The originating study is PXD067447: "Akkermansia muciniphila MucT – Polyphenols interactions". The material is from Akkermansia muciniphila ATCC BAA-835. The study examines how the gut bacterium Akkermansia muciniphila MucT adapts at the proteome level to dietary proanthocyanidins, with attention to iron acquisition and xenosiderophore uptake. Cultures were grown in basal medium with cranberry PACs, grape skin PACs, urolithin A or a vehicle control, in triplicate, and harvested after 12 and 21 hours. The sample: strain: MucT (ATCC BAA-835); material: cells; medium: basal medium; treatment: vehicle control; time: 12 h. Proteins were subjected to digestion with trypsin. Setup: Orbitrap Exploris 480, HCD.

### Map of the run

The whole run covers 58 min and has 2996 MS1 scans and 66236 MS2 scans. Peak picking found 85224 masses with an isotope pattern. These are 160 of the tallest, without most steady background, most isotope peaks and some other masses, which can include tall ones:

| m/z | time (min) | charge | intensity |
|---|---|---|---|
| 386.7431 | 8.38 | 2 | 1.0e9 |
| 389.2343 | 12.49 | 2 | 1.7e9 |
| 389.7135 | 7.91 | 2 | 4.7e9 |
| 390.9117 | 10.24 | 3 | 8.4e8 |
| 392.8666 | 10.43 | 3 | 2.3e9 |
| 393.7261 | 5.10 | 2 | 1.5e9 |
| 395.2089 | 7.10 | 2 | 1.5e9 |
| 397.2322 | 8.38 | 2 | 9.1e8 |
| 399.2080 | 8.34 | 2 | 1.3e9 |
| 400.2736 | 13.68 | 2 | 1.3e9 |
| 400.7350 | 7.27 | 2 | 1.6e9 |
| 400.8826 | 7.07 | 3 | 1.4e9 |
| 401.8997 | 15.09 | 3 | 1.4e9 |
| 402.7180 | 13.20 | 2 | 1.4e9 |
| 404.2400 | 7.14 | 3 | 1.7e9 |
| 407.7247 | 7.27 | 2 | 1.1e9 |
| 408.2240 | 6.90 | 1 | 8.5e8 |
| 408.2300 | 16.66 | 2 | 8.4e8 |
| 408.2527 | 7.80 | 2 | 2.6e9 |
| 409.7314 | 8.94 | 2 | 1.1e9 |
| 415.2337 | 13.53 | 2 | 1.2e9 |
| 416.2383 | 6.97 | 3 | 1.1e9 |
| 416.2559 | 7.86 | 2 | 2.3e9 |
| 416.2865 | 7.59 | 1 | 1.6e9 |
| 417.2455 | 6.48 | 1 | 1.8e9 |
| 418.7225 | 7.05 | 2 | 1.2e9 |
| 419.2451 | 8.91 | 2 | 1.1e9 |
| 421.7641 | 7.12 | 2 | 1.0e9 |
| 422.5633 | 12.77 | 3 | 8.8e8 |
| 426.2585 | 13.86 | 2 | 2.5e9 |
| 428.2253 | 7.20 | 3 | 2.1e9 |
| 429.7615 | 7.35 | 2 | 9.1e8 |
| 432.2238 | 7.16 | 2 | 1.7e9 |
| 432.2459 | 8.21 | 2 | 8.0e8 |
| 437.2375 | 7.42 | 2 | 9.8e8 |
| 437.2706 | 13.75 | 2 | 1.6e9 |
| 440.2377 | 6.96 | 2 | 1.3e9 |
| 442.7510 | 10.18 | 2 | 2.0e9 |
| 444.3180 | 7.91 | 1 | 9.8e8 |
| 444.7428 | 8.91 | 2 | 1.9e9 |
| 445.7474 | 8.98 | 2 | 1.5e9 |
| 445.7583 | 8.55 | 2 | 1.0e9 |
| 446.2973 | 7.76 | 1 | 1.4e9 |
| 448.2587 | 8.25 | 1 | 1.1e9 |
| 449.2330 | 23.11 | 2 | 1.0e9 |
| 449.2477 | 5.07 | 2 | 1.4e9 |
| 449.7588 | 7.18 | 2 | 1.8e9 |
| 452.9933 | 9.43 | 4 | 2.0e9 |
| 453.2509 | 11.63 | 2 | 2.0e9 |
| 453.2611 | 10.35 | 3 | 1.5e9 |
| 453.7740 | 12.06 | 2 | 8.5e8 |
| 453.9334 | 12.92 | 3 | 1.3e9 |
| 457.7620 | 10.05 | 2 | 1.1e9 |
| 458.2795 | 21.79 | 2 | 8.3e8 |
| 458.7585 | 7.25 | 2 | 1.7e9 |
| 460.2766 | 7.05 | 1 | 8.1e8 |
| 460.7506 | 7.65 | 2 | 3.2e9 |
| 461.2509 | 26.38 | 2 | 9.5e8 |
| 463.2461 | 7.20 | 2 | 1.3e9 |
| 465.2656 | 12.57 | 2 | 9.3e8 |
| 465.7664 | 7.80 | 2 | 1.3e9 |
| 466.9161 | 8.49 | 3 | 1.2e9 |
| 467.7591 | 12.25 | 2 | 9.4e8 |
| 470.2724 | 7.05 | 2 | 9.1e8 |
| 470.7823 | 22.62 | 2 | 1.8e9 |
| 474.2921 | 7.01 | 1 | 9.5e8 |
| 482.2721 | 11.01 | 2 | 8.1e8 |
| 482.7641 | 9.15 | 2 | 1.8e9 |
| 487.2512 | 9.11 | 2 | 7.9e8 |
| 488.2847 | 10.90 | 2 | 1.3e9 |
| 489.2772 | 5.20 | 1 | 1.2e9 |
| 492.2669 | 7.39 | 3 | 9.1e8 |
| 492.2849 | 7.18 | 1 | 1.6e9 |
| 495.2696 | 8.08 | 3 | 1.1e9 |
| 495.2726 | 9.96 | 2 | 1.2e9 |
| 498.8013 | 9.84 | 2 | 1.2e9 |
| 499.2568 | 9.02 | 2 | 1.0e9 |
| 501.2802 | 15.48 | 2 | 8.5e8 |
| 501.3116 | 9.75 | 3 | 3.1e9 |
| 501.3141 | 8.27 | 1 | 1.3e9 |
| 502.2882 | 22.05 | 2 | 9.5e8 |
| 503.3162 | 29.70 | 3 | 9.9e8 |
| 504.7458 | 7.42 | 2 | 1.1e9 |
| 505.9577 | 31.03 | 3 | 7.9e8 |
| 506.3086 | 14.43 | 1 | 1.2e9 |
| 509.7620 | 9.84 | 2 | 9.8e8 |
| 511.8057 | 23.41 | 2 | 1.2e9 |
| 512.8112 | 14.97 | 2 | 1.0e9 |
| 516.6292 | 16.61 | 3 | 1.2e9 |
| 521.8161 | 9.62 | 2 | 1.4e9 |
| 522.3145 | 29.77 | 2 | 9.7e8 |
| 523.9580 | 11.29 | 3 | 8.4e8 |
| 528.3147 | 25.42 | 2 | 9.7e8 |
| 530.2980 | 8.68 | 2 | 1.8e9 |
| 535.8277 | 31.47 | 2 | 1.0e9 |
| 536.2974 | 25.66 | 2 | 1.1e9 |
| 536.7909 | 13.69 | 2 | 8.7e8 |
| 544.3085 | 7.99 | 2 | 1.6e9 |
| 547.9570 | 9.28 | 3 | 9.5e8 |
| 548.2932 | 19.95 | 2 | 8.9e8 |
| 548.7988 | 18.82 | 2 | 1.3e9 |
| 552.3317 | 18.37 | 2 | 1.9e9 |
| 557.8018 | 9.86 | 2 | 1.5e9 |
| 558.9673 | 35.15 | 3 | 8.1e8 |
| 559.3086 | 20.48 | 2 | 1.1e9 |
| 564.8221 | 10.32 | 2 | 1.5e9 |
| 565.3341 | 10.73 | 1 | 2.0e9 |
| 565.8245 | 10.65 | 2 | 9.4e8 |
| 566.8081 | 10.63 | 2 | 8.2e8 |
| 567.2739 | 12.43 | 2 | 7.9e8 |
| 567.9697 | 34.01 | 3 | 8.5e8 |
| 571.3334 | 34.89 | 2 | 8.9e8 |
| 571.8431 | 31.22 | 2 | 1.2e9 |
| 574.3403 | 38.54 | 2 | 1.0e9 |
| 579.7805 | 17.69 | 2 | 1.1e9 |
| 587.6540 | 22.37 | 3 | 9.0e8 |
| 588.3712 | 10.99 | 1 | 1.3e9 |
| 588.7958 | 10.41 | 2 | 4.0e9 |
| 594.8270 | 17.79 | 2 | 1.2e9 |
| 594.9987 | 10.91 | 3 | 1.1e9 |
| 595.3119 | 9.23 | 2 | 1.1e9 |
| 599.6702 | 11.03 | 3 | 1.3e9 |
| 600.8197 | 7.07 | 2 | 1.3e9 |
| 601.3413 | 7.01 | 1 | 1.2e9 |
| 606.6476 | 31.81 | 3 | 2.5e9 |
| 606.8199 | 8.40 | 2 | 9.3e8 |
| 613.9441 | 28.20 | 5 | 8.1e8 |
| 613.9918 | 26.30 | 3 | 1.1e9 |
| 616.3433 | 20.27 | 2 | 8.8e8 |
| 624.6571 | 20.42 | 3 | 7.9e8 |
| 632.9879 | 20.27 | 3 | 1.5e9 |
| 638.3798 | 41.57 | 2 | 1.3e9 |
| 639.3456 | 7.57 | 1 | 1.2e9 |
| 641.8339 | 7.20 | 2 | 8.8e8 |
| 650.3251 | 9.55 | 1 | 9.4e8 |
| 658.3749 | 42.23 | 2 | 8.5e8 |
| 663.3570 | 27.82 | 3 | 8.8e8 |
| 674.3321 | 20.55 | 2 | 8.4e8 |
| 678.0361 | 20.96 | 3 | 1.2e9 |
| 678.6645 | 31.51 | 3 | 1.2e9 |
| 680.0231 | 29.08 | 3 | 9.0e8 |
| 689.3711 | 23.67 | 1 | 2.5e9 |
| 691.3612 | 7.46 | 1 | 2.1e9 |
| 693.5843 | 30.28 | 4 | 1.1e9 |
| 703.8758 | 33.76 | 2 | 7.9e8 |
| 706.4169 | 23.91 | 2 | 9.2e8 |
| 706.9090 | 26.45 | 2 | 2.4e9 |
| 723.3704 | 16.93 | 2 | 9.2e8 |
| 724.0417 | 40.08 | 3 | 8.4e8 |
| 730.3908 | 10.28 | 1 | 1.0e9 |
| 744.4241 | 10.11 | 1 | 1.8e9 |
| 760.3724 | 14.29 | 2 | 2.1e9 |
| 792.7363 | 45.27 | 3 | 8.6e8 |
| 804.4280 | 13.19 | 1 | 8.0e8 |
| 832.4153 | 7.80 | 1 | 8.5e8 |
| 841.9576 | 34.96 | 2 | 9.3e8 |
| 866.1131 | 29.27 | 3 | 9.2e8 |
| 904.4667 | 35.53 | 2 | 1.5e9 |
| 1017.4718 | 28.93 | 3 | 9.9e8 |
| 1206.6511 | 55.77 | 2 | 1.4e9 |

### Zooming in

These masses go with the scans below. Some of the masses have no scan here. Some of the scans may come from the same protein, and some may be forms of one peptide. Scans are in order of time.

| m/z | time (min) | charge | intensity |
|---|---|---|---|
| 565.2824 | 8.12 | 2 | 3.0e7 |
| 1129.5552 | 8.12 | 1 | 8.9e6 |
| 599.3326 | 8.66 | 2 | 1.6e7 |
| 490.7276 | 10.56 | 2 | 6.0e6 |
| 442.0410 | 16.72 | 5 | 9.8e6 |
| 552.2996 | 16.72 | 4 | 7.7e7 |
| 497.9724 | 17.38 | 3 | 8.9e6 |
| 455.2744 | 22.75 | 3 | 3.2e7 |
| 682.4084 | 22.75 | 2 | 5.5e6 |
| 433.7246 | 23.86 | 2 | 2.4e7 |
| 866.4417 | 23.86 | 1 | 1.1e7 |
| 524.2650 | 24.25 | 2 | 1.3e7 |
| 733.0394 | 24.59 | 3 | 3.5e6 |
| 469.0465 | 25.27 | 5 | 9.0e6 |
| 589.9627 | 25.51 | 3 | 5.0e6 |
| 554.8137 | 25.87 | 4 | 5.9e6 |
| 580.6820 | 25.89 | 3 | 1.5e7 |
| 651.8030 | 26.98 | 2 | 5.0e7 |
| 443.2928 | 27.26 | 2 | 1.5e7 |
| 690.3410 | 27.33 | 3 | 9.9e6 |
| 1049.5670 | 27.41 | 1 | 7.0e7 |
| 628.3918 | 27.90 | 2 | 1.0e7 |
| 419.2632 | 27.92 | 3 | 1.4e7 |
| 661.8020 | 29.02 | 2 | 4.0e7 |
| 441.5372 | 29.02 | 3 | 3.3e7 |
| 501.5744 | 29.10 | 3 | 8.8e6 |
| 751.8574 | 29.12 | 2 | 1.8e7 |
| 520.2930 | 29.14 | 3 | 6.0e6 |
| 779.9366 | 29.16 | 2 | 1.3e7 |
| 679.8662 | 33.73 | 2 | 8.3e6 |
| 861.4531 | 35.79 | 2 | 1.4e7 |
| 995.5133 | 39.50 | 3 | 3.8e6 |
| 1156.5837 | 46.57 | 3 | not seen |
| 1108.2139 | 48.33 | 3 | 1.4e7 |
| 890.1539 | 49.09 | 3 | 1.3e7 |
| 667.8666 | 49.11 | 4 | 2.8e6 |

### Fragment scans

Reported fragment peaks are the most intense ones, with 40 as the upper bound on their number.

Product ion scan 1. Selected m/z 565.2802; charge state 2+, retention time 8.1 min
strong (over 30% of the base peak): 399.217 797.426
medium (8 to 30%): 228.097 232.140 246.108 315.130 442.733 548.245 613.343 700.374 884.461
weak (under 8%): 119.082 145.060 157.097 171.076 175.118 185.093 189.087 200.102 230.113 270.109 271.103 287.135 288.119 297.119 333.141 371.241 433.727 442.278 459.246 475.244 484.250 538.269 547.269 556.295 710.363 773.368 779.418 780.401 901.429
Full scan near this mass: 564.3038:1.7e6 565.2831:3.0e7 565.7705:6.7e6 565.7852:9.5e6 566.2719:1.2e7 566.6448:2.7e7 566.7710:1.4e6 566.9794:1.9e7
Putative IDs:
  SGTSPSGNAPVR (90%)
Protein: DUF2851 family protein (Amuc_1121, B2UR62)
Ions assigned: y1 175.118 | y3 371.241 | y4 442.278 | y6 613.343 | y7 700.374 | y8 797.426 | y8++ 399.217 | y9 884.461 | y9++ 442.733 | b2 145.060 | b3 246.108 | b4 333.141 | y8-H2O 779.418 | y8-NH3 780.401 | y9-H2O++ 433.727 | y10-H2O++ 484.250 | b3-H2O 228.097 | b4-H2O 315.130 | int(SP-CO) 157.097 | int(TS-H2O) 171.076 | int(SP) 185.093 | int(TS) 189.087

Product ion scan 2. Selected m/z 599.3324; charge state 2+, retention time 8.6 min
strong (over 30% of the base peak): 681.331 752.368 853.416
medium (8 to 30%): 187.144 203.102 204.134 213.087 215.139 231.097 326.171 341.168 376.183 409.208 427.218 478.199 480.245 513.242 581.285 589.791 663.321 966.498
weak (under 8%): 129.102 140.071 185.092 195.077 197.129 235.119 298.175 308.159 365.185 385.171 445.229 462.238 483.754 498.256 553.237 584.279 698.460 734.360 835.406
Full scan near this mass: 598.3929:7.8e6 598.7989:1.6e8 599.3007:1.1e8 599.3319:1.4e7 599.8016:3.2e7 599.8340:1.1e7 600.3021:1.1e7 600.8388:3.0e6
Putative IDs:
  AANDQPNLVKK (60%)
Protein: Alpha-N-acetylglucosaminidase (Amuc_1220, B2URG0), if the peptide is right
Ions assigned: y6 698.460 | y1-H2O 129.102
Likely interfering peptide: ETITAPAHGDGK (2+), giving y2 204.134 | b2 231.097 | y4 376.183 | b4 445.229 | y5 513.242 | y6 584.279 | y7 681.331 | y8 752.368 | y9 853.416 | y10 966.498

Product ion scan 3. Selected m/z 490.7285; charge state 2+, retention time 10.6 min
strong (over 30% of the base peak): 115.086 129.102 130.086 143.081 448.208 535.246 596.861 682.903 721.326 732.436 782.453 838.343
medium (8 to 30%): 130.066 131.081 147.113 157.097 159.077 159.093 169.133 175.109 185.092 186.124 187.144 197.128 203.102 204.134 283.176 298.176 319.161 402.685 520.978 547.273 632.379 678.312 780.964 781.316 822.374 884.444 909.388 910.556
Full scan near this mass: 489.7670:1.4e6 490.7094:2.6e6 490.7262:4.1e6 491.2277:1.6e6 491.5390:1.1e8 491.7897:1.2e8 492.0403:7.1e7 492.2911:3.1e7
Putative IDs:
  ASTWSSGER (90%)
Protein: Alpha-N-acetylglucosaminidase (Amuc_1220, B2URG0)
Ions assigned: y4 448.208 | y5 535.246 | y6 721.326 | y7 822.374 | y8 909.388 | b2 159.077 | y7-H2O++ 402.685 | a2 131.081 | imm W 159.093

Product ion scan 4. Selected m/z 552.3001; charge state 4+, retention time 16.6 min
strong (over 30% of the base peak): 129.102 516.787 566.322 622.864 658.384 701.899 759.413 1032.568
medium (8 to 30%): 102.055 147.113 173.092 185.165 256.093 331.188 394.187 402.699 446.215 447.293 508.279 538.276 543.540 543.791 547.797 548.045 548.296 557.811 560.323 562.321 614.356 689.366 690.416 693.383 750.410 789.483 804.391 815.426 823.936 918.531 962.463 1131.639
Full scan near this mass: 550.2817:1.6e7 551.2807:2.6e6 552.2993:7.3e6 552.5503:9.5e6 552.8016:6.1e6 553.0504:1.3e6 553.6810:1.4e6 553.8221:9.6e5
Putative IDs: unidentified

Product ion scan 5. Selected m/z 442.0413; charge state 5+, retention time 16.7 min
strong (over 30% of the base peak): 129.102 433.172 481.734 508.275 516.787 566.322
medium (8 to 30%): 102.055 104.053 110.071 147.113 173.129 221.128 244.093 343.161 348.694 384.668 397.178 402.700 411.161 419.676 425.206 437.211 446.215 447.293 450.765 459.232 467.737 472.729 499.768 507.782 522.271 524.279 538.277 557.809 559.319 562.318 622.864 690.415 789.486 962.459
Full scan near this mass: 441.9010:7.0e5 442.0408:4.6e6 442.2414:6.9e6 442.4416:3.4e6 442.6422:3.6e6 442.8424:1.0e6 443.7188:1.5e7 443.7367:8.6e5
Putative IDs: unknown

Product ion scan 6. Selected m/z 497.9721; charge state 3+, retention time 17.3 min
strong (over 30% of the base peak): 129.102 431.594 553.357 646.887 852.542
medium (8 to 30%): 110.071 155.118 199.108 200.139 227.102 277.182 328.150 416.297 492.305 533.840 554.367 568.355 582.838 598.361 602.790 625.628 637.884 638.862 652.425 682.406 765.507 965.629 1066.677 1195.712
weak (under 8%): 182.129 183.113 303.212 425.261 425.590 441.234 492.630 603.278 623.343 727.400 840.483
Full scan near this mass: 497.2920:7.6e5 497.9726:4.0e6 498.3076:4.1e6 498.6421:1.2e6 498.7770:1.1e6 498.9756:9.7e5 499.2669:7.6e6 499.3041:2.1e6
Putative IDs:
  KAPETLSLVHLRK (99%)
Protein: NAD kinase (nadK, B2UQM1)
Ions assigned: y2 303.212 | y3 416.297 | y4 553.357 | y4++ 277.182 | y5 652.425 | y6 765.507 | y7 852.542 | y8 965.629 | y9 1066.677 | y9++ 533.840 | y10 1195.712 | y10++ 598.361 | y11++ 646.887 | y11+++ 431.594 | y12++ 682.406 | b2 200.139 | b7 727.400 | b8 840.483 | y1-H2O 129.102 | y11-H2O++ 637.884 | b2-H2O 182.129 | b2-NH3 183.113 | b6-NH3 623.343 | int(PE-CO) 199.108 | int(PE) 227.102 | int(PET) 328.150 | int(PETL) 441.234 | imm H 110.071

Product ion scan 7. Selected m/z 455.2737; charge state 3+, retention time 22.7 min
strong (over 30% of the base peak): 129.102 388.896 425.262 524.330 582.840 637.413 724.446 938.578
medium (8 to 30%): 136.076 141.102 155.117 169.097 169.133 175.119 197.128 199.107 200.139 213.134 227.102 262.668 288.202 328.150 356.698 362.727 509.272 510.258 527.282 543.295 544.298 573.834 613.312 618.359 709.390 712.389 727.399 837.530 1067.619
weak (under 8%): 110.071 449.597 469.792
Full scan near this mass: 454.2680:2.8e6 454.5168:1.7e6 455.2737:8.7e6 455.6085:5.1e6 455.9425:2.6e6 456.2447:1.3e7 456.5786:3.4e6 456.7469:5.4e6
Compared with scan 6, the neutral mass is about 128.10 Da lighter. Shared peaks include scan 6's b2 and b7. Moved by the same mass, divided by the ion's charge: that scan's y2 to 175.119 (y1 here), y3 to 288.202 (y2 here), y4 to 425.262 (y3 here), y4++ to 213.134 (y3++ here), y5 to 524.330 (y4 here).
Putative IDs:
  KAPETLSLVHLR (99%)
Protein: NAD kinase (nadK, B2UQM1)
Ions assigned: y1 175.119 | y2 288.202 | y3 425.262 | y3++ 213.134 | y4 524.330 | y4++ 262.668 | y5 637.413 | y6 724.446 | y6++ 362.727 | y7 837.530 | y8 938.578 | y8++ 469.792 | y9 1067.619 | y10++ 582.840 | y10+++ 388.896 | y11++ 618.359 | b2 200.139 | b5 527.282 | b7 727.399 | y10-H2O++ 573.834 | b5-H2O 509.272 | b5-NH3 510.258 | b7-H2O 709.390 | parent-NH3+++ 449.597 | int(AP-CO) 141.102 | int(AP) 169.097 | int(PE-CO) 199.107 | int(PE) 227.102 | int(PET) 328.150 | imm H 110.071

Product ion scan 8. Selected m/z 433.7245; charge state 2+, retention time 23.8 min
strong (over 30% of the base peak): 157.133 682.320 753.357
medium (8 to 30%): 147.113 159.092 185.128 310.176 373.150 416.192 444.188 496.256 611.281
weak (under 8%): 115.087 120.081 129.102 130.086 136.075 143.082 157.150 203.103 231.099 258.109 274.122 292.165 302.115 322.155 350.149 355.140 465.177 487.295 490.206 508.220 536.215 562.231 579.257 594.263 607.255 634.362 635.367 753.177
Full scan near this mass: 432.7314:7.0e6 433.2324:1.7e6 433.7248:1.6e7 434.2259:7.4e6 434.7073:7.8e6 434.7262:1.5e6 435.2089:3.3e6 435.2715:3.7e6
Putative IDs:
  LAADWYK (99%)
Protein: Alpha-N-acetylglucosaminidase (Amuc_1220, B2URG0)
Ions assigned: y1 147.113 | y2 310.176 | y3 496.256 | y4 611.281 | y5 682.320 | y6 753.357 | b2 185.128 | y1-H2O 129.102 | y1-NH3 130.086 | y2-H2O 292.165 | a2 157.133 | int(AA-CO) 115.087 | int(AA) 143.082 | int(AAD) 258.109 | int(DW) 302.115 | int(WY-CO) 322.155 | int(WY) 350.149 | int(ADW) 373.150 | int(AADW) 444.188 | int(DWY) 465.177 | int(ADWY) 536.215 | imm Y 136.075 | imm W 159.092

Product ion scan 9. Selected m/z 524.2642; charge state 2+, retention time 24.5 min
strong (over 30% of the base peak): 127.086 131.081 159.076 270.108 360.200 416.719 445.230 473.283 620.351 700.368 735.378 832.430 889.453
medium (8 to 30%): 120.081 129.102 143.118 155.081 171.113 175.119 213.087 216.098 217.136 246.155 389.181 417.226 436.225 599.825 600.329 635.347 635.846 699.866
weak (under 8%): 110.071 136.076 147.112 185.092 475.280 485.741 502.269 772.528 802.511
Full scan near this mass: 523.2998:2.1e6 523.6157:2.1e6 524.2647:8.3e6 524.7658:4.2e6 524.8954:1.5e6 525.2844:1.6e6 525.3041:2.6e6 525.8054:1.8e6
Putative IDs:
  SAGPDFLNAR (99%)
Protein: DUF2851 family protein (Amuc_1121, B2UR62)
Ions assigned: y1 175.119 | y2 246.155 | y3 360.200 | y4 473.283 | y5 620.351 | y6 735.378 | y7 832.430 | y7++ 416.719 | y8 889.453 | y8++ 445.230 | b2 159.076 | b3 216.098 | y8-H2O++ 436.225 | a2 131.081 | int(GP-CO) 127.086 | int(GP) 155.081 | int(PD-CO) 185.092 | int(PD) 213.087 | int(GPD) 270.108 | imm F 120.081

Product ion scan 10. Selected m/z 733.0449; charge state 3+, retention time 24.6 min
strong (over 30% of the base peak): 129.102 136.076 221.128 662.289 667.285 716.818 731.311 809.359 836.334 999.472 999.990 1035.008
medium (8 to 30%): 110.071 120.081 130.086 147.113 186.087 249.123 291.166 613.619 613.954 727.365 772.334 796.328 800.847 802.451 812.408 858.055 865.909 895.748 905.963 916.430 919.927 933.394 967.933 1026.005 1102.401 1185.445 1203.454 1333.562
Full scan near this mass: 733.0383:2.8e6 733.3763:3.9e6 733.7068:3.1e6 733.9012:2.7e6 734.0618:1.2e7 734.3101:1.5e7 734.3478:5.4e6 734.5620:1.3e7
Putative IDs:
  KASTWSSGERYYHLGDIVK (90%)
Protein: Alpha-N-acetylglucosaminidase (Amuc_1220, B2URG0)
Ions assigned: y1 147.113 | y14++ 812.408 | y18++ 1035.008 | b16++ 919.927 | b18++ 1026.005 | y1-H2O 129.102 | y1-NH3 130.086 | parent-NH3+++ 727.365 | imm H 110.071 | imm Y 136.076

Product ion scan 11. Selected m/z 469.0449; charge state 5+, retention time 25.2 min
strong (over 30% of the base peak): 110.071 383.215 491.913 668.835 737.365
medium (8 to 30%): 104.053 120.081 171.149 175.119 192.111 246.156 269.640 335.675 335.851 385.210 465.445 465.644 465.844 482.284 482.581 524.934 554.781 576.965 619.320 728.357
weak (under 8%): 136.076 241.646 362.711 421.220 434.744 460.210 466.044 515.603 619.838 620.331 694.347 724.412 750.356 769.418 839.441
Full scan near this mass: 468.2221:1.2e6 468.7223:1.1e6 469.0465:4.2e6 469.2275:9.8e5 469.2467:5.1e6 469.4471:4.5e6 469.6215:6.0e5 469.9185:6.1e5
Putative IDs:
  TRYPVYRGDLDHVVGMVHAR (99%)
Protein: HlyC/CorC family transporter (Amuc_0380, B2UNA7)
Ions assigned: y1 175.119 | y2 246.156 | y3 383.215 | y3++ 192.111 | y4 482.284 | y4++ 241.646 | y6++ 335.675 | y7 769.418 | y7++ 385.210 | y8++ 434.744 | y9+++ 335.851 | b3 421.220 | b9++ 554.781 | b11++ 668.835 | b12++ 737.365 | b12+++ 491.913 | b13+++ 524.934 | b15+++ 576.965 | y13-H2O++ 694.347 | b12-H2O++ 728.357 | parent-H2O^5 465.445 | parent-NH3^5 465.644 | imm M 104.053 | imm H 110.071 | imm Y 136.076 | parent-NH3^5 isotope 465.844 | parent-NH3^5 2nd isotope 466.044

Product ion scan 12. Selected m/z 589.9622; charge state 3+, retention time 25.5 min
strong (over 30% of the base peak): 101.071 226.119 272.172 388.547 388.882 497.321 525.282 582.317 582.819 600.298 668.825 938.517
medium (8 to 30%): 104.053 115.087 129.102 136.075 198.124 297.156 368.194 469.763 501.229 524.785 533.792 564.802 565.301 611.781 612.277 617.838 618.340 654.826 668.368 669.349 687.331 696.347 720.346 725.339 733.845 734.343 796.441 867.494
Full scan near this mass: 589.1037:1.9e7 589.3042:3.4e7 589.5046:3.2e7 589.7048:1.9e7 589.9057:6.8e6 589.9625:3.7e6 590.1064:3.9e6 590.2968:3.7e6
Putative IDs: unidentified

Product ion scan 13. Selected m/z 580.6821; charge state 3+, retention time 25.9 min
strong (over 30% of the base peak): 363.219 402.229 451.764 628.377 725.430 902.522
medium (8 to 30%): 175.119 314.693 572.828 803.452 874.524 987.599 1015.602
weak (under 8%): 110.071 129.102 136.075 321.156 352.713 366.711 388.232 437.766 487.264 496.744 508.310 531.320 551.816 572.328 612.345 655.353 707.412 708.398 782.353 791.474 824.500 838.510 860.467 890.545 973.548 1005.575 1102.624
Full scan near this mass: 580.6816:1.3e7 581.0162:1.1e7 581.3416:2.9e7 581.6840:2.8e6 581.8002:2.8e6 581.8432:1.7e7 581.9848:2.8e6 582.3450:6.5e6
Putative IDs:
  HERVPLAVIPPATLAR (90%)
Protein: DUF2851 family protein (Amuc_1121, B2UR62)
Ions assigned: y1 175.119 | y5 531.320 | y6 628.377 | y6++ 314.693 | y7 725.430 | y7++ 363.219 | y8 838.510 | b6++ 366.711 | b7 803.452 | b7++ 402.229 | b8 902.522 | b8++ 451.764 | b9 1015.602 | b9++ 508.310 | y7-H2O 707.412 | y7-NH3 708.398 | a8 874.524 | imm H 110.071
Likely interfering peptide: RDVLQIVYR (2+), giving b5 612.345 | y6 791.474 | b7 824.500 | y7 890.545 | y8 1005.575

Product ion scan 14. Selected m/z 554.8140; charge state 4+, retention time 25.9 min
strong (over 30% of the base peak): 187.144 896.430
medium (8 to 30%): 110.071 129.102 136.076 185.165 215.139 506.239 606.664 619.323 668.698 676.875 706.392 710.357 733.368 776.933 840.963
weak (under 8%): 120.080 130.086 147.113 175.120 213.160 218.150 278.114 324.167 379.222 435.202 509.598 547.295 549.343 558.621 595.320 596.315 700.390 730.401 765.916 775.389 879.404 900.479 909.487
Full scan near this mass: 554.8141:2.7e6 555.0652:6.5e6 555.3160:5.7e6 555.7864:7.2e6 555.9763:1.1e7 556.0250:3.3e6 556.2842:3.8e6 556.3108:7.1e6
Putative IDs:
  VLSVHQSLLGGRPDAHAFLAK (99%)
Protein: DUF2851 family protein (Amuc_1121, B2UR62)
Ions assigned: y1 147.113 | y2 218.150 | y5 549.343 | y7++ 379.222 | y13++ 676.875 | y15++ 776.933 | y16++ 840.963 | y17++ 909.487 | y17+++ 606.664 | y19+++ 668.698 | y20+++ 706.392 | b2 213.160 | b14++ 730.401 | b15++ 765.916 | y1-H2O 129.102 | y1-NH3 130.086 | y17-H2O++ 900.479 | a2 185.165 | int(SVH) 324.167 | imm H 110.071 | imm F 120.080
Likely interfering peptide: TIYNIAMER (2+), giving y1 175.120 | b2 215.139 | y3 435.202 | y4 506.239 | y5 619.323 | y6 733.368 | y7 896.430

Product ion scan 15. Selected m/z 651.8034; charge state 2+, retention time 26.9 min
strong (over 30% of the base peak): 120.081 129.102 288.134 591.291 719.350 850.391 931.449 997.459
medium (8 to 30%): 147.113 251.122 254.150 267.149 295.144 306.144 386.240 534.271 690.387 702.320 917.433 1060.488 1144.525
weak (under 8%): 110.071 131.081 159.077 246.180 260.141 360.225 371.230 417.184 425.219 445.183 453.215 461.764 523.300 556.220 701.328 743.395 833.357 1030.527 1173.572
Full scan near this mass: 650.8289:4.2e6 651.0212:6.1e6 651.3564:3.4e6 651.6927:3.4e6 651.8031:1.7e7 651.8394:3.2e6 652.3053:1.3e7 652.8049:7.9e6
Putative IDs: none found

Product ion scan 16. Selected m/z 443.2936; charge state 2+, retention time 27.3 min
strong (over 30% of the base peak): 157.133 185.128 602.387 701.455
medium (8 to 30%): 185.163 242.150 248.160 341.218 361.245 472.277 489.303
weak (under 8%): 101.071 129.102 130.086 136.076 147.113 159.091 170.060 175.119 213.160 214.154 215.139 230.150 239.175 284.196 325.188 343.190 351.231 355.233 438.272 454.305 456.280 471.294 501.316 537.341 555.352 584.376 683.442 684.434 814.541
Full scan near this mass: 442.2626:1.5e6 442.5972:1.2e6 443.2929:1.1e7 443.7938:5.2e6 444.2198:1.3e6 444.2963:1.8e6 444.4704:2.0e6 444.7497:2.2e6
Putative IDs:
  ALVLQLTK (99%)
Protein: Alpha-N-acetylglucosaminidase (Amuc_1220, B2URG0)
Ions assigned: y1 147.113 | y2 248.160 | y3 361.245 | y4 489.303 | y5 602.387 | y6 701.455 | y6++ 351.231 | y7 814.541 | b2 185.128 | b3 284.196 | y1-H2O 129.102 | y1-NH3 130.086 | y2-H2O 230.150 | y4-H2O 471.294 | y4-NH3 472.277 | y5-H2O 584.376 | y6-H2O 683.442 | y6-NH3 684.434 | a2 157.133 | int(LV-CO) 185.163 | int(LV) 213.160 | int(LQ-CO) 214.154 | int(LT) 215.139 | int(LQ) 242.150 | int(VLQ) 341.218 | int(LQL) 355.233 | int(LVLQ) 454.305 | int(LQLT) 456.280 | imm Q 101.071

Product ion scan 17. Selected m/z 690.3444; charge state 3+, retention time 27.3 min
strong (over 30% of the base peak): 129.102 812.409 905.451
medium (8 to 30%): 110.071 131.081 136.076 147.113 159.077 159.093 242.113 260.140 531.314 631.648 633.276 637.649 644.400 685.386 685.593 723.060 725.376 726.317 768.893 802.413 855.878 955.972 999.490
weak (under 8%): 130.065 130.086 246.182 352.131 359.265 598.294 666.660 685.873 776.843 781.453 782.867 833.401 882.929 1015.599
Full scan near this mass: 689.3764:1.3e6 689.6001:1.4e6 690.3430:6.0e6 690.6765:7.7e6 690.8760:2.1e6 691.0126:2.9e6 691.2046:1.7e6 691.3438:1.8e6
Compared with scan 10, the neutral mass is about 128.10 Da lighter. The peaks in common include that scan's y1 and y14++. Shifted by that mass, divided by the ion's charge: that scan's b16++ to 855.878 (b15++ here).
Putative IDs:
  ASTWSSGERYYHLGDIVK (99%)
Protein: Alpha-N-acetylglucosaminidase (Amuc_1220, B2URG0)
Ions assigned: y1 147.113 | y2 246.182 | y3 359.265 | y5 531.314 | y6 644.400 | y7 781.453 | y12++ 725.376 | y13++ 768.893 | y14++ 812.409 | y15++ 905.451 | y16++ 955.972 | y16+++ 637.649 | y17++ 999.490 | y17+++ 666.660 | b2 159.077 | b15++ 855.878 | y1-H2O 129.102 | y1-NH3 130.086 | b3-H2O 242.113 | a2 131.081 | imm H 110.071 | imm Y 136.076 | imm W 159.093

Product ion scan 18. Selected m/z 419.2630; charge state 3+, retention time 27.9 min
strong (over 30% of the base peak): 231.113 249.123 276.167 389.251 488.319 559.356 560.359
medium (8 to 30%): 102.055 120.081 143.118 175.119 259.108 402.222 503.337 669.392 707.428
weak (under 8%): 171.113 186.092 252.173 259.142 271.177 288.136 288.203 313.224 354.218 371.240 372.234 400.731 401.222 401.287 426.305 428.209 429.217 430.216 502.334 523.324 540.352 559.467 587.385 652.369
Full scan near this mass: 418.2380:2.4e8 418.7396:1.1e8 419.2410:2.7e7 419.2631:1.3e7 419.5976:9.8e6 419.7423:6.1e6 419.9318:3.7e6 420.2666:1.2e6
Putative IDs:
  KLALNEVSLIR (99%)
Protein: NAD kinase (nadK, B2UQM1)
Ions assigned: y1 175.119 | y2 288.203 | y3 401.287 | y4 488.319 | y5 587.385 | b3 313.224 | b4 426.305 | b5 540.352 | b6 669.392 | y2-NH3 271.177 | b5-NH3 523.324 | b6-NH3 652.369 | imm E 102.055

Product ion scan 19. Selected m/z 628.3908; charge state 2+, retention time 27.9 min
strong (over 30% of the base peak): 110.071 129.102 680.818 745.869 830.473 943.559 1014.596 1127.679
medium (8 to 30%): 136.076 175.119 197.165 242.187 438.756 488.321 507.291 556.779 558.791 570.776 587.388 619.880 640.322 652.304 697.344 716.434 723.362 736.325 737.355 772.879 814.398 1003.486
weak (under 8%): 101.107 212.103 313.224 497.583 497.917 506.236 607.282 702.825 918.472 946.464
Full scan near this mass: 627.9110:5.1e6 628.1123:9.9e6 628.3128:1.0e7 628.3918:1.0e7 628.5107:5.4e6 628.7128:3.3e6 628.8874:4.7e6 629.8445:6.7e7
Same neutral mass as scan 18, in a different charge state and at about the same time. Shared peaks include that scan's b3, y1, y4 and y5.
Putative IDs:
  KLALNEVSLIR (99%)
Protein: NAD kinase (nadK, B2UQM1)
Ions assigned: y1 175.119 | y4 488.321 | y5 587.388 | y6 716.434 | y7 830.473 | y8 943.559 | y9 1014.596 | y10 1127.679 | b2 242.187 | b3 313.224 | a1 101.107 | parent-NH3++ 619.880
Likely interfering peptide: ARYDTEPLGHYGLATPNYCHFTSPIRR (5+), giving b4 506.236 | b5 607.282 | b6 736.325 | b8 946.464 | b9 1003.486

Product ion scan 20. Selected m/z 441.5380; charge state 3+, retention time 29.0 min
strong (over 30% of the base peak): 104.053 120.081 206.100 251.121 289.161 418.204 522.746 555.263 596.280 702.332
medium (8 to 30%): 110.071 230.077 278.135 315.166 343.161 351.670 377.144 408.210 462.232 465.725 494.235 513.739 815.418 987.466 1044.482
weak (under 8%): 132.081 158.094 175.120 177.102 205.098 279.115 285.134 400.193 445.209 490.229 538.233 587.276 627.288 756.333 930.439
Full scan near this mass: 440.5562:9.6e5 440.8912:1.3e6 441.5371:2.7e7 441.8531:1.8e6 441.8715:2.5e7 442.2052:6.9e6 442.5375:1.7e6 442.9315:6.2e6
Putative IDs:
  MFGGDLFHEGGR (99%)
Protein: Alpha-N-acetylglucosaminidase (Amuc_1220, B2URG0)
Ions assigned: y1 175.120 | y3 289.161 | y4 418.204 | y5 555.263 | y5++ 278.135 | y6 702.332 | y6++ 351.670 | y7 815.418 | y7++ 408.210 | y8 930.439 | y8++ 465.725 | y9 987.466 | y9++ 494.235 | y10 1044.482 | y10++ 522.746 | y11++ 596.280 | b2 279.115 | y1-NH3 158.094 | y4-H2O 400.193 | y5-NH3 538.233 | y10-H2O++ 513.739 | y11-H2O++ 587.276 | a2 251.121 | int(FG-CO) 177.102 | int(FG) 205.098 | int(GGD) 230.077 | int(FH) 285.134 | int(GGDL) 343.161 | int(FGGD) 377.144 | imm M 104.053 | imm H 110.071 | imm F 120.081

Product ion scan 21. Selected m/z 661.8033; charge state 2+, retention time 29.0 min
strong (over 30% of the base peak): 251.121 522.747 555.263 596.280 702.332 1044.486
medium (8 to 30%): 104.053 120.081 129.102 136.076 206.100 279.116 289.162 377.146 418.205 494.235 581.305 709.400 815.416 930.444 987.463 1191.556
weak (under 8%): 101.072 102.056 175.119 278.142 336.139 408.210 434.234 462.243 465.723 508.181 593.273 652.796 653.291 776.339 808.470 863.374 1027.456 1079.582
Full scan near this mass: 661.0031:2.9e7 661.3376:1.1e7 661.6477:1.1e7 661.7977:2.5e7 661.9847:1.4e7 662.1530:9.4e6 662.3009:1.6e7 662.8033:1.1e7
Same neutral mass as scan 20, in a different charge state and at about the same time. Shared peaks include scan 20's y7++, y8, y8++, y9, y9++, y10, y10++ and y11++.
Putative IDs:
  MFGGDLFHEGGR (99%)
Protein: Alpha-N-acetylglucosaminidase (Amuc_1220, B2URG0)
Ions assigned: y1 175.119 | y3 289.162 | y4 418.205 | y5 555.263 | y6 702.332 | y7 815.416 | y7++ 408.210 | y8 930.444 | y8++ 465.723 | y9 987.463 | y9++ 494.235 | y10 1044.486 | y10++ 522.747 | y11 1191.556 | y11++ 596.280 | b2 279.116 | b3 336.139 | b5 508.181 | y10-NH3 1027.456 | a2 251.121 | parent-H2O++ 652.796 | parent-NH3++ 653.291 | int(FGGD) 377.146 | imm E 102.056 | imm M 104.053 | imm F 120.081

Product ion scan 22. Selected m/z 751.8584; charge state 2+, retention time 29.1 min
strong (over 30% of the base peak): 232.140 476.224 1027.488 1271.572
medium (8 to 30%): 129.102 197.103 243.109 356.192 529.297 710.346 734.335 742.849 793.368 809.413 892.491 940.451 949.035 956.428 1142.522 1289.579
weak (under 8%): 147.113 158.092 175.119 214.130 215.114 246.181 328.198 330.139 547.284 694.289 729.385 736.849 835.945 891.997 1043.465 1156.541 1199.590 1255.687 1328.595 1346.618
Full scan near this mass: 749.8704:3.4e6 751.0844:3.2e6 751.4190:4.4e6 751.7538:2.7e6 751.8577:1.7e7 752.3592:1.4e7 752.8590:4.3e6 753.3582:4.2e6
Putative IDs:
  GRFDSMVYSLDGR (99%)
Protein: NAD kinase (nadK, B2UQM1)
Ions assigned: y1 175.119 | y2 232.140 | y5 547.284 | y6 710.346 | y7 809.413 | y8 940.451 | y9 1027.488 | y10 1142.522 | y11 1289.579 | b2 214.130 | b4 476.224 | b7 793.368 | b8 956.428 | b9 1043.465 | b10 1156.541 | b11 1271.572 | b12 1328.595 | y1-NH3 158.092 | y2-NH3 215.114 | y3-NH3 330.139 | b2-NH3 197.103 | parent-H2O++ 742.849

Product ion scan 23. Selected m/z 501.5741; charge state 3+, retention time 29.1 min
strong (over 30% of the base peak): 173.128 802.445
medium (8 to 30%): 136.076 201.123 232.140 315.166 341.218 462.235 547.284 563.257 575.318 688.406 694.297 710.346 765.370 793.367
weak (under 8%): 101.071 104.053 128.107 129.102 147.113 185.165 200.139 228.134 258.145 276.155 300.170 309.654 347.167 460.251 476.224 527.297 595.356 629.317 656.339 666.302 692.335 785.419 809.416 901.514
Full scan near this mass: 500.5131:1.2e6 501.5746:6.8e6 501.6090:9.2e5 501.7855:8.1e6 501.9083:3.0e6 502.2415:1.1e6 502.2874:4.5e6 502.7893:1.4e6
The same neutral mass as scan 22, in a different charge state and at about the same time. Recurring here: scan 22's b4, b7, y2, y5, y6 and y7.
Putative IDs:
  GRFDSMVYSLDGR (99%)
Protein: NAD kinase (nadK, B2UQM1)
Ions assigned: y2 232.140 | y3 347.167 | y4 460.251 | y5 547.284 | y6 710.346 | y7 809.416 | b4 476.224 | b5 563.257 | b6 694.297 | b7 793.367 | y6-H2O 692.335 | a6 666.302 | a7 765.370 | imm M 104.053 | imm Y 136.076
Likely interfering peptide: TVNILWEK (2+), giving y1 147.113 | b2 201.123 | y2 276.155 | b3 315.166 | y3 462.235 | y4 575.318 | y5 688.406 | y6 802.445 | y7 901.514

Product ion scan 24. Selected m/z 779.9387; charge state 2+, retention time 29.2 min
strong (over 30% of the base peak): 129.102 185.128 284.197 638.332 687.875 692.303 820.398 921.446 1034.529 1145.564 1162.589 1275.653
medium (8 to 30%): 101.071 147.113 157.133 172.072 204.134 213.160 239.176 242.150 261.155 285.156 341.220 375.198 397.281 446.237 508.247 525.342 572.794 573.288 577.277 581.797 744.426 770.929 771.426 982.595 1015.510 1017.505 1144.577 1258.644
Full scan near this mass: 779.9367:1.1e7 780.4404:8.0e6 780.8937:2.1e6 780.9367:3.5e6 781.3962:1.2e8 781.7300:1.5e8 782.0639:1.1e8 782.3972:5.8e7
Relative to scan 16, the neutral mass is about 673.29 Da heavier. The peaks in common include scan 16's b2, b3 and y1. Shifted by that mass, divided by the ion's charge: that scan's y2 to 921.446 (y9 here), y3 to 1034.529 (y10 here), y4 to 1162.589 (y11 here), y6++ to 687.875 (y13++ here).
Putative IDs:
  ALVLQLTKDMANGGK (99%)
Protein: Alpha-N-acetylglucosaminidase (Amuc_1220, B2URG0)
Ions assigned: y1 147.113 | y2 204.134 | y3 261.155 | y4 375.198 | y5 446.237 | y6 577.277 | y7 692.303 | y8 820.398 | y9 921.446 | y10 1034.529 | y11 1162.589 | y11++ 581.797 | y13++ 687.875 | b2 185.128 | b3 284.197 | b4 397.281 | b5 525.342 | b9 982.595 | y1-H2O 129.102 | y10-NH3 1017.505 | y11-H2O 1144.577 | y11-NH3 1145.564 | y11-H2O++ 572.794 | y11-NH3++ 573.288 | y12-NH3 1258.644 | a2 157.133 | parent-H2O++ 770.929 | parent-NH3++ 771.426 | int(NG) 172.072 | int(LV) 213.160 | int(LQ) 242.150 | int(VLQ) 341.220 | imm Q 101.071

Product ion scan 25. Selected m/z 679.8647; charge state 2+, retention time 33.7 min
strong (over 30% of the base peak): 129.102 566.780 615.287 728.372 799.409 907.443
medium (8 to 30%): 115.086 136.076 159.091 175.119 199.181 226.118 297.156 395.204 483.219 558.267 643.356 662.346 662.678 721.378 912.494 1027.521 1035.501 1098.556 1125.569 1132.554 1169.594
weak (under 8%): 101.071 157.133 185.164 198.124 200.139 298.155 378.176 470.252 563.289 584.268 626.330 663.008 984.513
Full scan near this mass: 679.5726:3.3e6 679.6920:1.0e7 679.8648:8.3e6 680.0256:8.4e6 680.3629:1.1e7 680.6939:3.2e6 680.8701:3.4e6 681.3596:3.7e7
Putative IDs:
  LIPQGEWVNFR (99%)
Protein: Alpha-N-acetylglucosaminidase (Amuc_1220, B2URG0)
Ions assigned: y1 175.119 | y5 721.378 | y7 907.443 | y8 1035.501 | y9 1132.554 | y9++ 566.780 | y9-NH3++ 558.267 | a2 199.181 | imm Q 101.071 | imm W 159.091
Likely interfering peptide: WKNITPQAADIALGYYGR (3+), giving y3 395.204 | y5 615.287 | b5 643.356 | y6 728.372 | y7 799.409 | y8 912.494 | y9 1027.521 | y10 1098.556 | b10 1125.569 | y11 1169.594

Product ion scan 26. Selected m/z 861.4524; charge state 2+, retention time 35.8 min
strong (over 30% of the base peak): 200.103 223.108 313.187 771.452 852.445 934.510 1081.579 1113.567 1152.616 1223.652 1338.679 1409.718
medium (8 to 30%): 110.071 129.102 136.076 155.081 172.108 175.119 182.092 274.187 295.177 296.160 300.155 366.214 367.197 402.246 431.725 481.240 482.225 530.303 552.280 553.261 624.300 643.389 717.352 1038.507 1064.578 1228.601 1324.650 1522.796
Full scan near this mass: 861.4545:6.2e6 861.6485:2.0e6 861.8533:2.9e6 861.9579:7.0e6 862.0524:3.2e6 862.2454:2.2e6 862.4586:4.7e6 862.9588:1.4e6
Putative IDs:
  QALADAAFYQLQQVR (99%)
Protein: Alpha-N-acetylglucosaminidase (Amuc_1220, B2URG0)
Ions assigned: y1 175.119 | y2 274.187 | y3 402.246 | y4 530.303 | y5 643.389 | y6 771.452 | y7 934.510 | y8 1081.579 | y9 1152.616 | y10 1223.652 | y11 1338.679 | y12 1409.718 | y13 1522.796 | b2 200.103 | b3 313.187 | b2-H2O 182.092 | b3-H2O 295.177 | b3-NH3 296.160 | b4-H2O 366.214 | b4-NH3 367.197 | b5-H2O 481.240 | b5-NH3 482.225 | b6-H2O 552.280 | b6-NH3 553.261 | b7-NH3 624.300 | a2 172.108 | parent-H2O++ 852.445 | int(LAD) 300.155 | imm Y 136.076

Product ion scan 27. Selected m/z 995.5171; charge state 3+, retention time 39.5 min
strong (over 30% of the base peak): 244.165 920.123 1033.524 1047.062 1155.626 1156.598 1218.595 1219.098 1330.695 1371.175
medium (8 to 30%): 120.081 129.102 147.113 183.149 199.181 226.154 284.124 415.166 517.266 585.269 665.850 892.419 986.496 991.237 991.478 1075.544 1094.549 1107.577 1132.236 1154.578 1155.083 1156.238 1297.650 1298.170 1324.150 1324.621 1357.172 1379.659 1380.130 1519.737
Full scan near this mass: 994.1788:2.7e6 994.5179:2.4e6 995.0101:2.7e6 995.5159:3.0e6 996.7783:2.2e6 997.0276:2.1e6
Putative IDs:
  LIPQGEWVNFRRPWVVDPTCEAFPK (60%)
Protein: Alpha-N-acetylglucosaminidase (Amuc_1220, B2URG0), if the peptide is right
Ions assigned: y1 147.113 | y2 244.165 | y8 892.419 | y23++ 1379.659 | y23+++ 920.123 | b17++ 1047.062 | b22++ 1297.650 | b23++ 1371.175 | y1-H2O 129.102 | y2-H2O 226.154 | a2 199.181 | imm F 120.081

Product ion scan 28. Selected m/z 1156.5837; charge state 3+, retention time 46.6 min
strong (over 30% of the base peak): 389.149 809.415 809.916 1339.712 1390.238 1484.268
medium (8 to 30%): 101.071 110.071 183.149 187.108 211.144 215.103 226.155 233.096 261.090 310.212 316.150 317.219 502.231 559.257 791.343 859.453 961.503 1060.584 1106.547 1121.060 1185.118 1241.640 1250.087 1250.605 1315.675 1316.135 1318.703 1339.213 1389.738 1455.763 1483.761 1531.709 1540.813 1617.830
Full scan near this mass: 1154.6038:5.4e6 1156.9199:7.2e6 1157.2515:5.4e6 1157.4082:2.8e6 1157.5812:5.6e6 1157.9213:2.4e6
Putative IDs:
  MEQLGMTPVLQGYVGFVPSDFQENVRIDGLK (90%)
Protein: Alpha-N-acetylglucosaminidase (Amuc_1220, B2URG0)
Ions assigned: y3 317.219 | y11 1318.703 | y14 1617.830 | y14++ 809.415 | y24++ 1339.213 | y25++ 1389.738 | y27++ 1483.761 | b2 261.090 | b3 389.149 | b4 502.231 | b5 559.257 | b7 791.343 | a2 233.096 | int(PVL) 310.212 | imm Q 101.071 | y14++ isotope 809.916

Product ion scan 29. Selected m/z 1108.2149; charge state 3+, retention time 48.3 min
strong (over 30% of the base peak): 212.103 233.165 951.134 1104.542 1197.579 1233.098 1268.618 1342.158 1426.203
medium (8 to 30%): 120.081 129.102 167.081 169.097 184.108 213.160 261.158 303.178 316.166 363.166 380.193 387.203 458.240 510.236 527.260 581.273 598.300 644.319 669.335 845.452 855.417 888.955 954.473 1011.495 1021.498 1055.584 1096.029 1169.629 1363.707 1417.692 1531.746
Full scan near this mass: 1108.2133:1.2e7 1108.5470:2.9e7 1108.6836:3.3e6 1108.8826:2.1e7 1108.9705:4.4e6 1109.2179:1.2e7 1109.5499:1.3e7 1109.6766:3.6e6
Putative IDs:
  FIPNPAFAAWWNMGNLEGHGGPLSQQQINK (99%)
Protein: Alpha-N-acetylglucosaminidase (Amuc_1220, B2URG0)
Ions assigned: y7 845.452 | y9 1055.584 | y11 1169.629 | y13 1363.707 | y17++ 888.955 | y18++ 954.473 | y19++ 1011.495 | y20++ 1104.542 | y21++ 1197.579 | y22++ 1233.098 | y23++ 1268.618 | y24++ 1342.158 | y26++ 1426.203 | y28+++ 1021.498 | b2 261.158 | b28++ 1531.746 | y1-H2O 129.102 | y20-NH3++ 1096.029 | y26-NH3++ 1417.692 | a2 233.165 | int(PA) 169.097 | int(PN-CO) 184.108 | int(PN) 212.103 | int(PAF) 316.166 | int(PNPA) 380.193 | int(PAFA) 387.203 | int(PAFAA) 458.240 | int(PNPAF) 527.260 | int(PNPAFA) 598.300 | int(PAFAAW) 644.319 | imm F 120.081

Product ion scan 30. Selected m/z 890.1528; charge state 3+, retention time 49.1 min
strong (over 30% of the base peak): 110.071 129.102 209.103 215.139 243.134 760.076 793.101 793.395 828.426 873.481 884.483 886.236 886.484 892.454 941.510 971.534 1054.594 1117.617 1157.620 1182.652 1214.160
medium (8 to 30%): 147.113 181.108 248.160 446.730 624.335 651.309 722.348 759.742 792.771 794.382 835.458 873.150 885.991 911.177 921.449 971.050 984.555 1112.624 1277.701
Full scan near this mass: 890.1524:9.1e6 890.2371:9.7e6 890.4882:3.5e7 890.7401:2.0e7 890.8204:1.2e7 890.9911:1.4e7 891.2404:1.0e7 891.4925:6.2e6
Putative IDs:
  ELLSGLDPERALVLQLTKDMANGGK (60%)
  LELARAMSVLVPPVYTRSGTHQNK picked at isotope +1 (5%)
Protein: Alpha-N-acetylglucosaminidase (Amuc_1220, B2URG0), if the peptide is right
Ions assigned, assuming the first: y1 147.113 | y9 921.449 | y18++ 971.050 | b2 243.134 | y1-H2O 129.102 | a2 215.139 | parent-NH3+++ 884.483
Likely interfering peptide: HAEEALAAVLESIKEGVKESGKVQIIGFGTFATK (4+), giving b2 209.103 | y2 248.160 | y6 624.335 | b6 651.309 | b7 722.348 | y8 828.426 | b9 892.454 | y9 941.510 | y10 1054.594 | y11 1182.652

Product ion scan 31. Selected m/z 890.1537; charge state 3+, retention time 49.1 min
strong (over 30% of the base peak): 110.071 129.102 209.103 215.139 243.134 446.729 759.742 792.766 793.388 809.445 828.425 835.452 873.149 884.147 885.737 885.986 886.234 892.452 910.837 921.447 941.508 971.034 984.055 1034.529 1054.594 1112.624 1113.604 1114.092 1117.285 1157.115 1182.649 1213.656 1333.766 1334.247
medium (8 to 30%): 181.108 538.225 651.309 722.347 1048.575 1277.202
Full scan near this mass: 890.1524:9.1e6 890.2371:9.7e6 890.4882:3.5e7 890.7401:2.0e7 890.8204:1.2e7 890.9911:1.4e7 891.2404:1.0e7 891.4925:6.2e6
Putative IDs:
  ELLSGLDPERALVLQLTKDMANGGK (90%)
Protein: Alpha-N-acetylglucosaminidase (Amuc_1220, B2URG0)
Ions assigned: y9 921.447 | y10 1034.529 | y18++ 971.034 | y21++ 1113.604 | y22++ 1157.115 | y23++ 1213.656 | b2 243.134 | y1-H2O 129.102 | b15-NH3++ 809.445 | a2 215.139 | parent-H2O+++ 884.147
Likely interfering peptide: HAEEALAAVLESIKEGVKESGKVQIIGFGTFATK (4+), giving b2 209.103 | b5 538.225 | b6 651.309 | b7 722.347 | b8 793.388 | y8 828.425 | b9 892.452 | y9 941.508 | y10 1054.594 | y11 1182.649

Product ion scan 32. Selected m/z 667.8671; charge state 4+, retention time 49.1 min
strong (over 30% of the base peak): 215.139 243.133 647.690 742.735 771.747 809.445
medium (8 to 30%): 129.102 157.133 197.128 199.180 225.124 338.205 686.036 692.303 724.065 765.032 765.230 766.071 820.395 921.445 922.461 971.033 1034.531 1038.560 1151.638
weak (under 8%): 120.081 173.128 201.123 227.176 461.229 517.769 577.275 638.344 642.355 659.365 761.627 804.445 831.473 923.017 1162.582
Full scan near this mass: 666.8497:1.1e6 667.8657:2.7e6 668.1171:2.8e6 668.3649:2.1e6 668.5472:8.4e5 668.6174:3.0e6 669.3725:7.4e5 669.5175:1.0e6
Same neutral mass as scan 31, at another charge and at about the same time. Shared peaks include scan 31's b2, y9, y10 and y18++.
Putative IDs:
  ELLSGLDPERALVLQLTKDMANGGK (99%)
Protein: Alpha-N-acetylglucosaminidase (Amuc_1220, B2URG0)
Ions assigned: y6 577.275 | y7 692.303 | y8 820.395 | y9 921.445 | y9++ 461.229 | y10 1034.531 | y10++ 517.769 | y11 1162.582 | y12++ 638.344 | y18++ 971.033 | y18+++ 647.690 | y19+++ 686.036 | y21+++ 742.735 | y22+++ 771.747 | y23+++ 809.445 | b2 243.133 | y1-H2O 129.102 | b2-H2O 225.124 | b3-H2O 338.205 | a2 215.139 | int(LS-CO) 173.128 | int(LL-CO) 199.180 | int(LS) 201.123 | int(LL) 227.176

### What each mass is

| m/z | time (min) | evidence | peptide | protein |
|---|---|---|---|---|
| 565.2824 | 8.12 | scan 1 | SGTSPSGNAPVR | DUF2851 family protein (B2UR62) |
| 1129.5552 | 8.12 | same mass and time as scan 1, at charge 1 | SGTSPSGNAPVR | DUF2851 family protein (B2UR62) |
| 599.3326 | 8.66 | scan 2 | AANDQPNLVKK (uncertain) | Alpha-N-acetylglucosaminidase (B2URG0), if the peptide is right |
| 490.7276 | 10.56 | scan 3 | ASTWSSGER | Alpha-N-acetylglucosaminidase (B2URG0) |
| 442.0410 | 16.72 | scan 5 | unknown | - |
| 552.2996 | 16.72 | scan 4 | unknown | - |
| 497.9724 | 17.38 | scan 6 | KAPETLSLVHLRK | nadK |
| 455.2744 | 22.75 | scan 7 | KAPETLSLVHLR | nadK |
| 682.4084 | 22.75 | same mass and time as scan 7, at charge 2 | KAPETLSLVHLR | nadK |
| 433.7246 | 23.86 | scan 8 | LAADWYK | Alpha-N-acetylglucosaminidase (B2URG0) |
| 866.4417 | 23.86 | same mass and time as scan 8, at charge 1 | LAADWYK | Alpha-N-acetylglucosaminidase (B2URG0) |
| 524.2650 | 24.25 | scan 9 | SAGPDFLNAR | DUF2851 family protein (B2UR62) |
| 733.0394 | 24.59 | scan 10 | KASTWSSGERYYHLGDIVK | Alpha-N-acetylglucosaminidase (B2URG0) |
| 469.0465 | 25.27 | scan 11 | TRYPVYRGDLDHVVGMVHAR | HlyC/CorC family transporter (B2UNA7) |
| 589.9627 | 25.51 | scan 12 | unknown | - |
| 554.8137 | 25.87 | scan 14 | VLSVHQSLLGGRPDAHAFLAK | DUF2851 family protein (B2UR62) |
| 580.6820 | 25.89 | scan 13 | HERVPLAVIPPATLAR | DUF2851 family protein (B2UR62) |
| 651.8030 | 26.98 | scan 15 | unknown | - |
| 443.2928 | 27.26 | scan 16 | ALVLQLTK | Alpha-N-acetylglucosaminidase (B2URG0) |
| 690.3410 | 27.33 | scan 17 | ASTWSSGERYYHLGDIVK | Alpha-N-acetylglucosaminidase (B2URG0) |
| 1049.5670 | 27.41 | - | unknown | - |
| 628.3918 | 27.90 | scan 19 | KLALNEVSLIR | nadK |
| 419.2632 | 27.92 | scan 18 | KLALNEVSLIR | nadK |
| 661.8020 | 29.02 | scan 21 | MFGGDLFHEGGR | Alpha-N-acetylglucosaminidase (B2URG0) |
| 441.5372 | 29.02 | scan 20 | MFGGDLFHEGGR | Alpha-N-acetylglucosaminidase (B2URG0) |
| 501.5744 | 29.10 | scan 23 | GRFDSMVYSLDGR | nadK |
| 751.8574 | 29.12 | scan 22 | GRFDSMVYSLDGR | nadK |
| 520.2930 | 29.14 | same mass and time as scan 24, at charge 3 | ALVLQLTKDMANGGK | Alpha-N-acetylglucosaminidase (B2URG0) |
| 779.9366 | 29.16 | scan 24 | ALVLQLTKDMANGGK | Alpha-N-acetylglucosaminidase (B2URG0) |
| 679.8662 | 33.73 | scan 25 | LIPQGEWVNFR | Alpha-N-acetylglucosaminidase (B2URG0) |
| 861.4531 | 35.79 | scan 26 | QALADAAFYQLQQVR | Alpha-N-acetylglucosaminidase (B2URG0) |
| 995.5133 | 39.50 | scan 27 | LIPQGEWVNFRRPWVVDPTCEAFPK (uncertain) | Alpha-N-acetylglucosaminidase (B2URG0), if the peptide is right |
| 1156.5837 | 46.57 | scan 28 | MEQLGMTPVLQGYVGFVPSDFQENVRIDGLK | Alpha-N-acetylglucosaminidase (B2URG0) |
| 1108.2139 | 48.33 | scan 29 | FIPNPAFAAWWNMGNLEGHGGPLSQQQINK | Alpha-N-acetylglucosaminidase (B2URG0) |
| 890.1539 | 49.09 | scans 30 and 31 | ELLSGLDPERALVLQLTKDMANGGK | Alpha-N-acetylglucosaminidase (B2URG0) |
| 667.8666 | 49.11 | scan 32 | ELLSGLDPERALVLQLTKDMANGGK | Alpha-N-acetylglucosaminidase (B2URG0) |

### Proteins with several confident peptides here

- Scans 1, 9, 13 and 14: 4 peptides of DUF2851 family protein (Amuc_1121, B2UR62). These scans cover residues 74-83, 138-165 and 405-425 of its 457 residues.
- Scans 3, 8, 10, 16, 17, 20, 21, 24, 25, 26, 28, 29, 31 and 32: 12 peptides of Alpha-N-acetylglucosaminidase (Amuc_1220, B2URG0). These scans cover residues 186-215, 227-268, 283-289, 301-312, 350-374, 507-525 and 556-570 of its 852 residues. Scans 2, 27 and 30 may belong here too.
- Scans 6, 7, 18, 19, 22 and 23: 4 peptides of NAD kinase (nadK, B2UQM1). These scans cover residues 137-147, 232-244 and 259-271 of its 294 residues.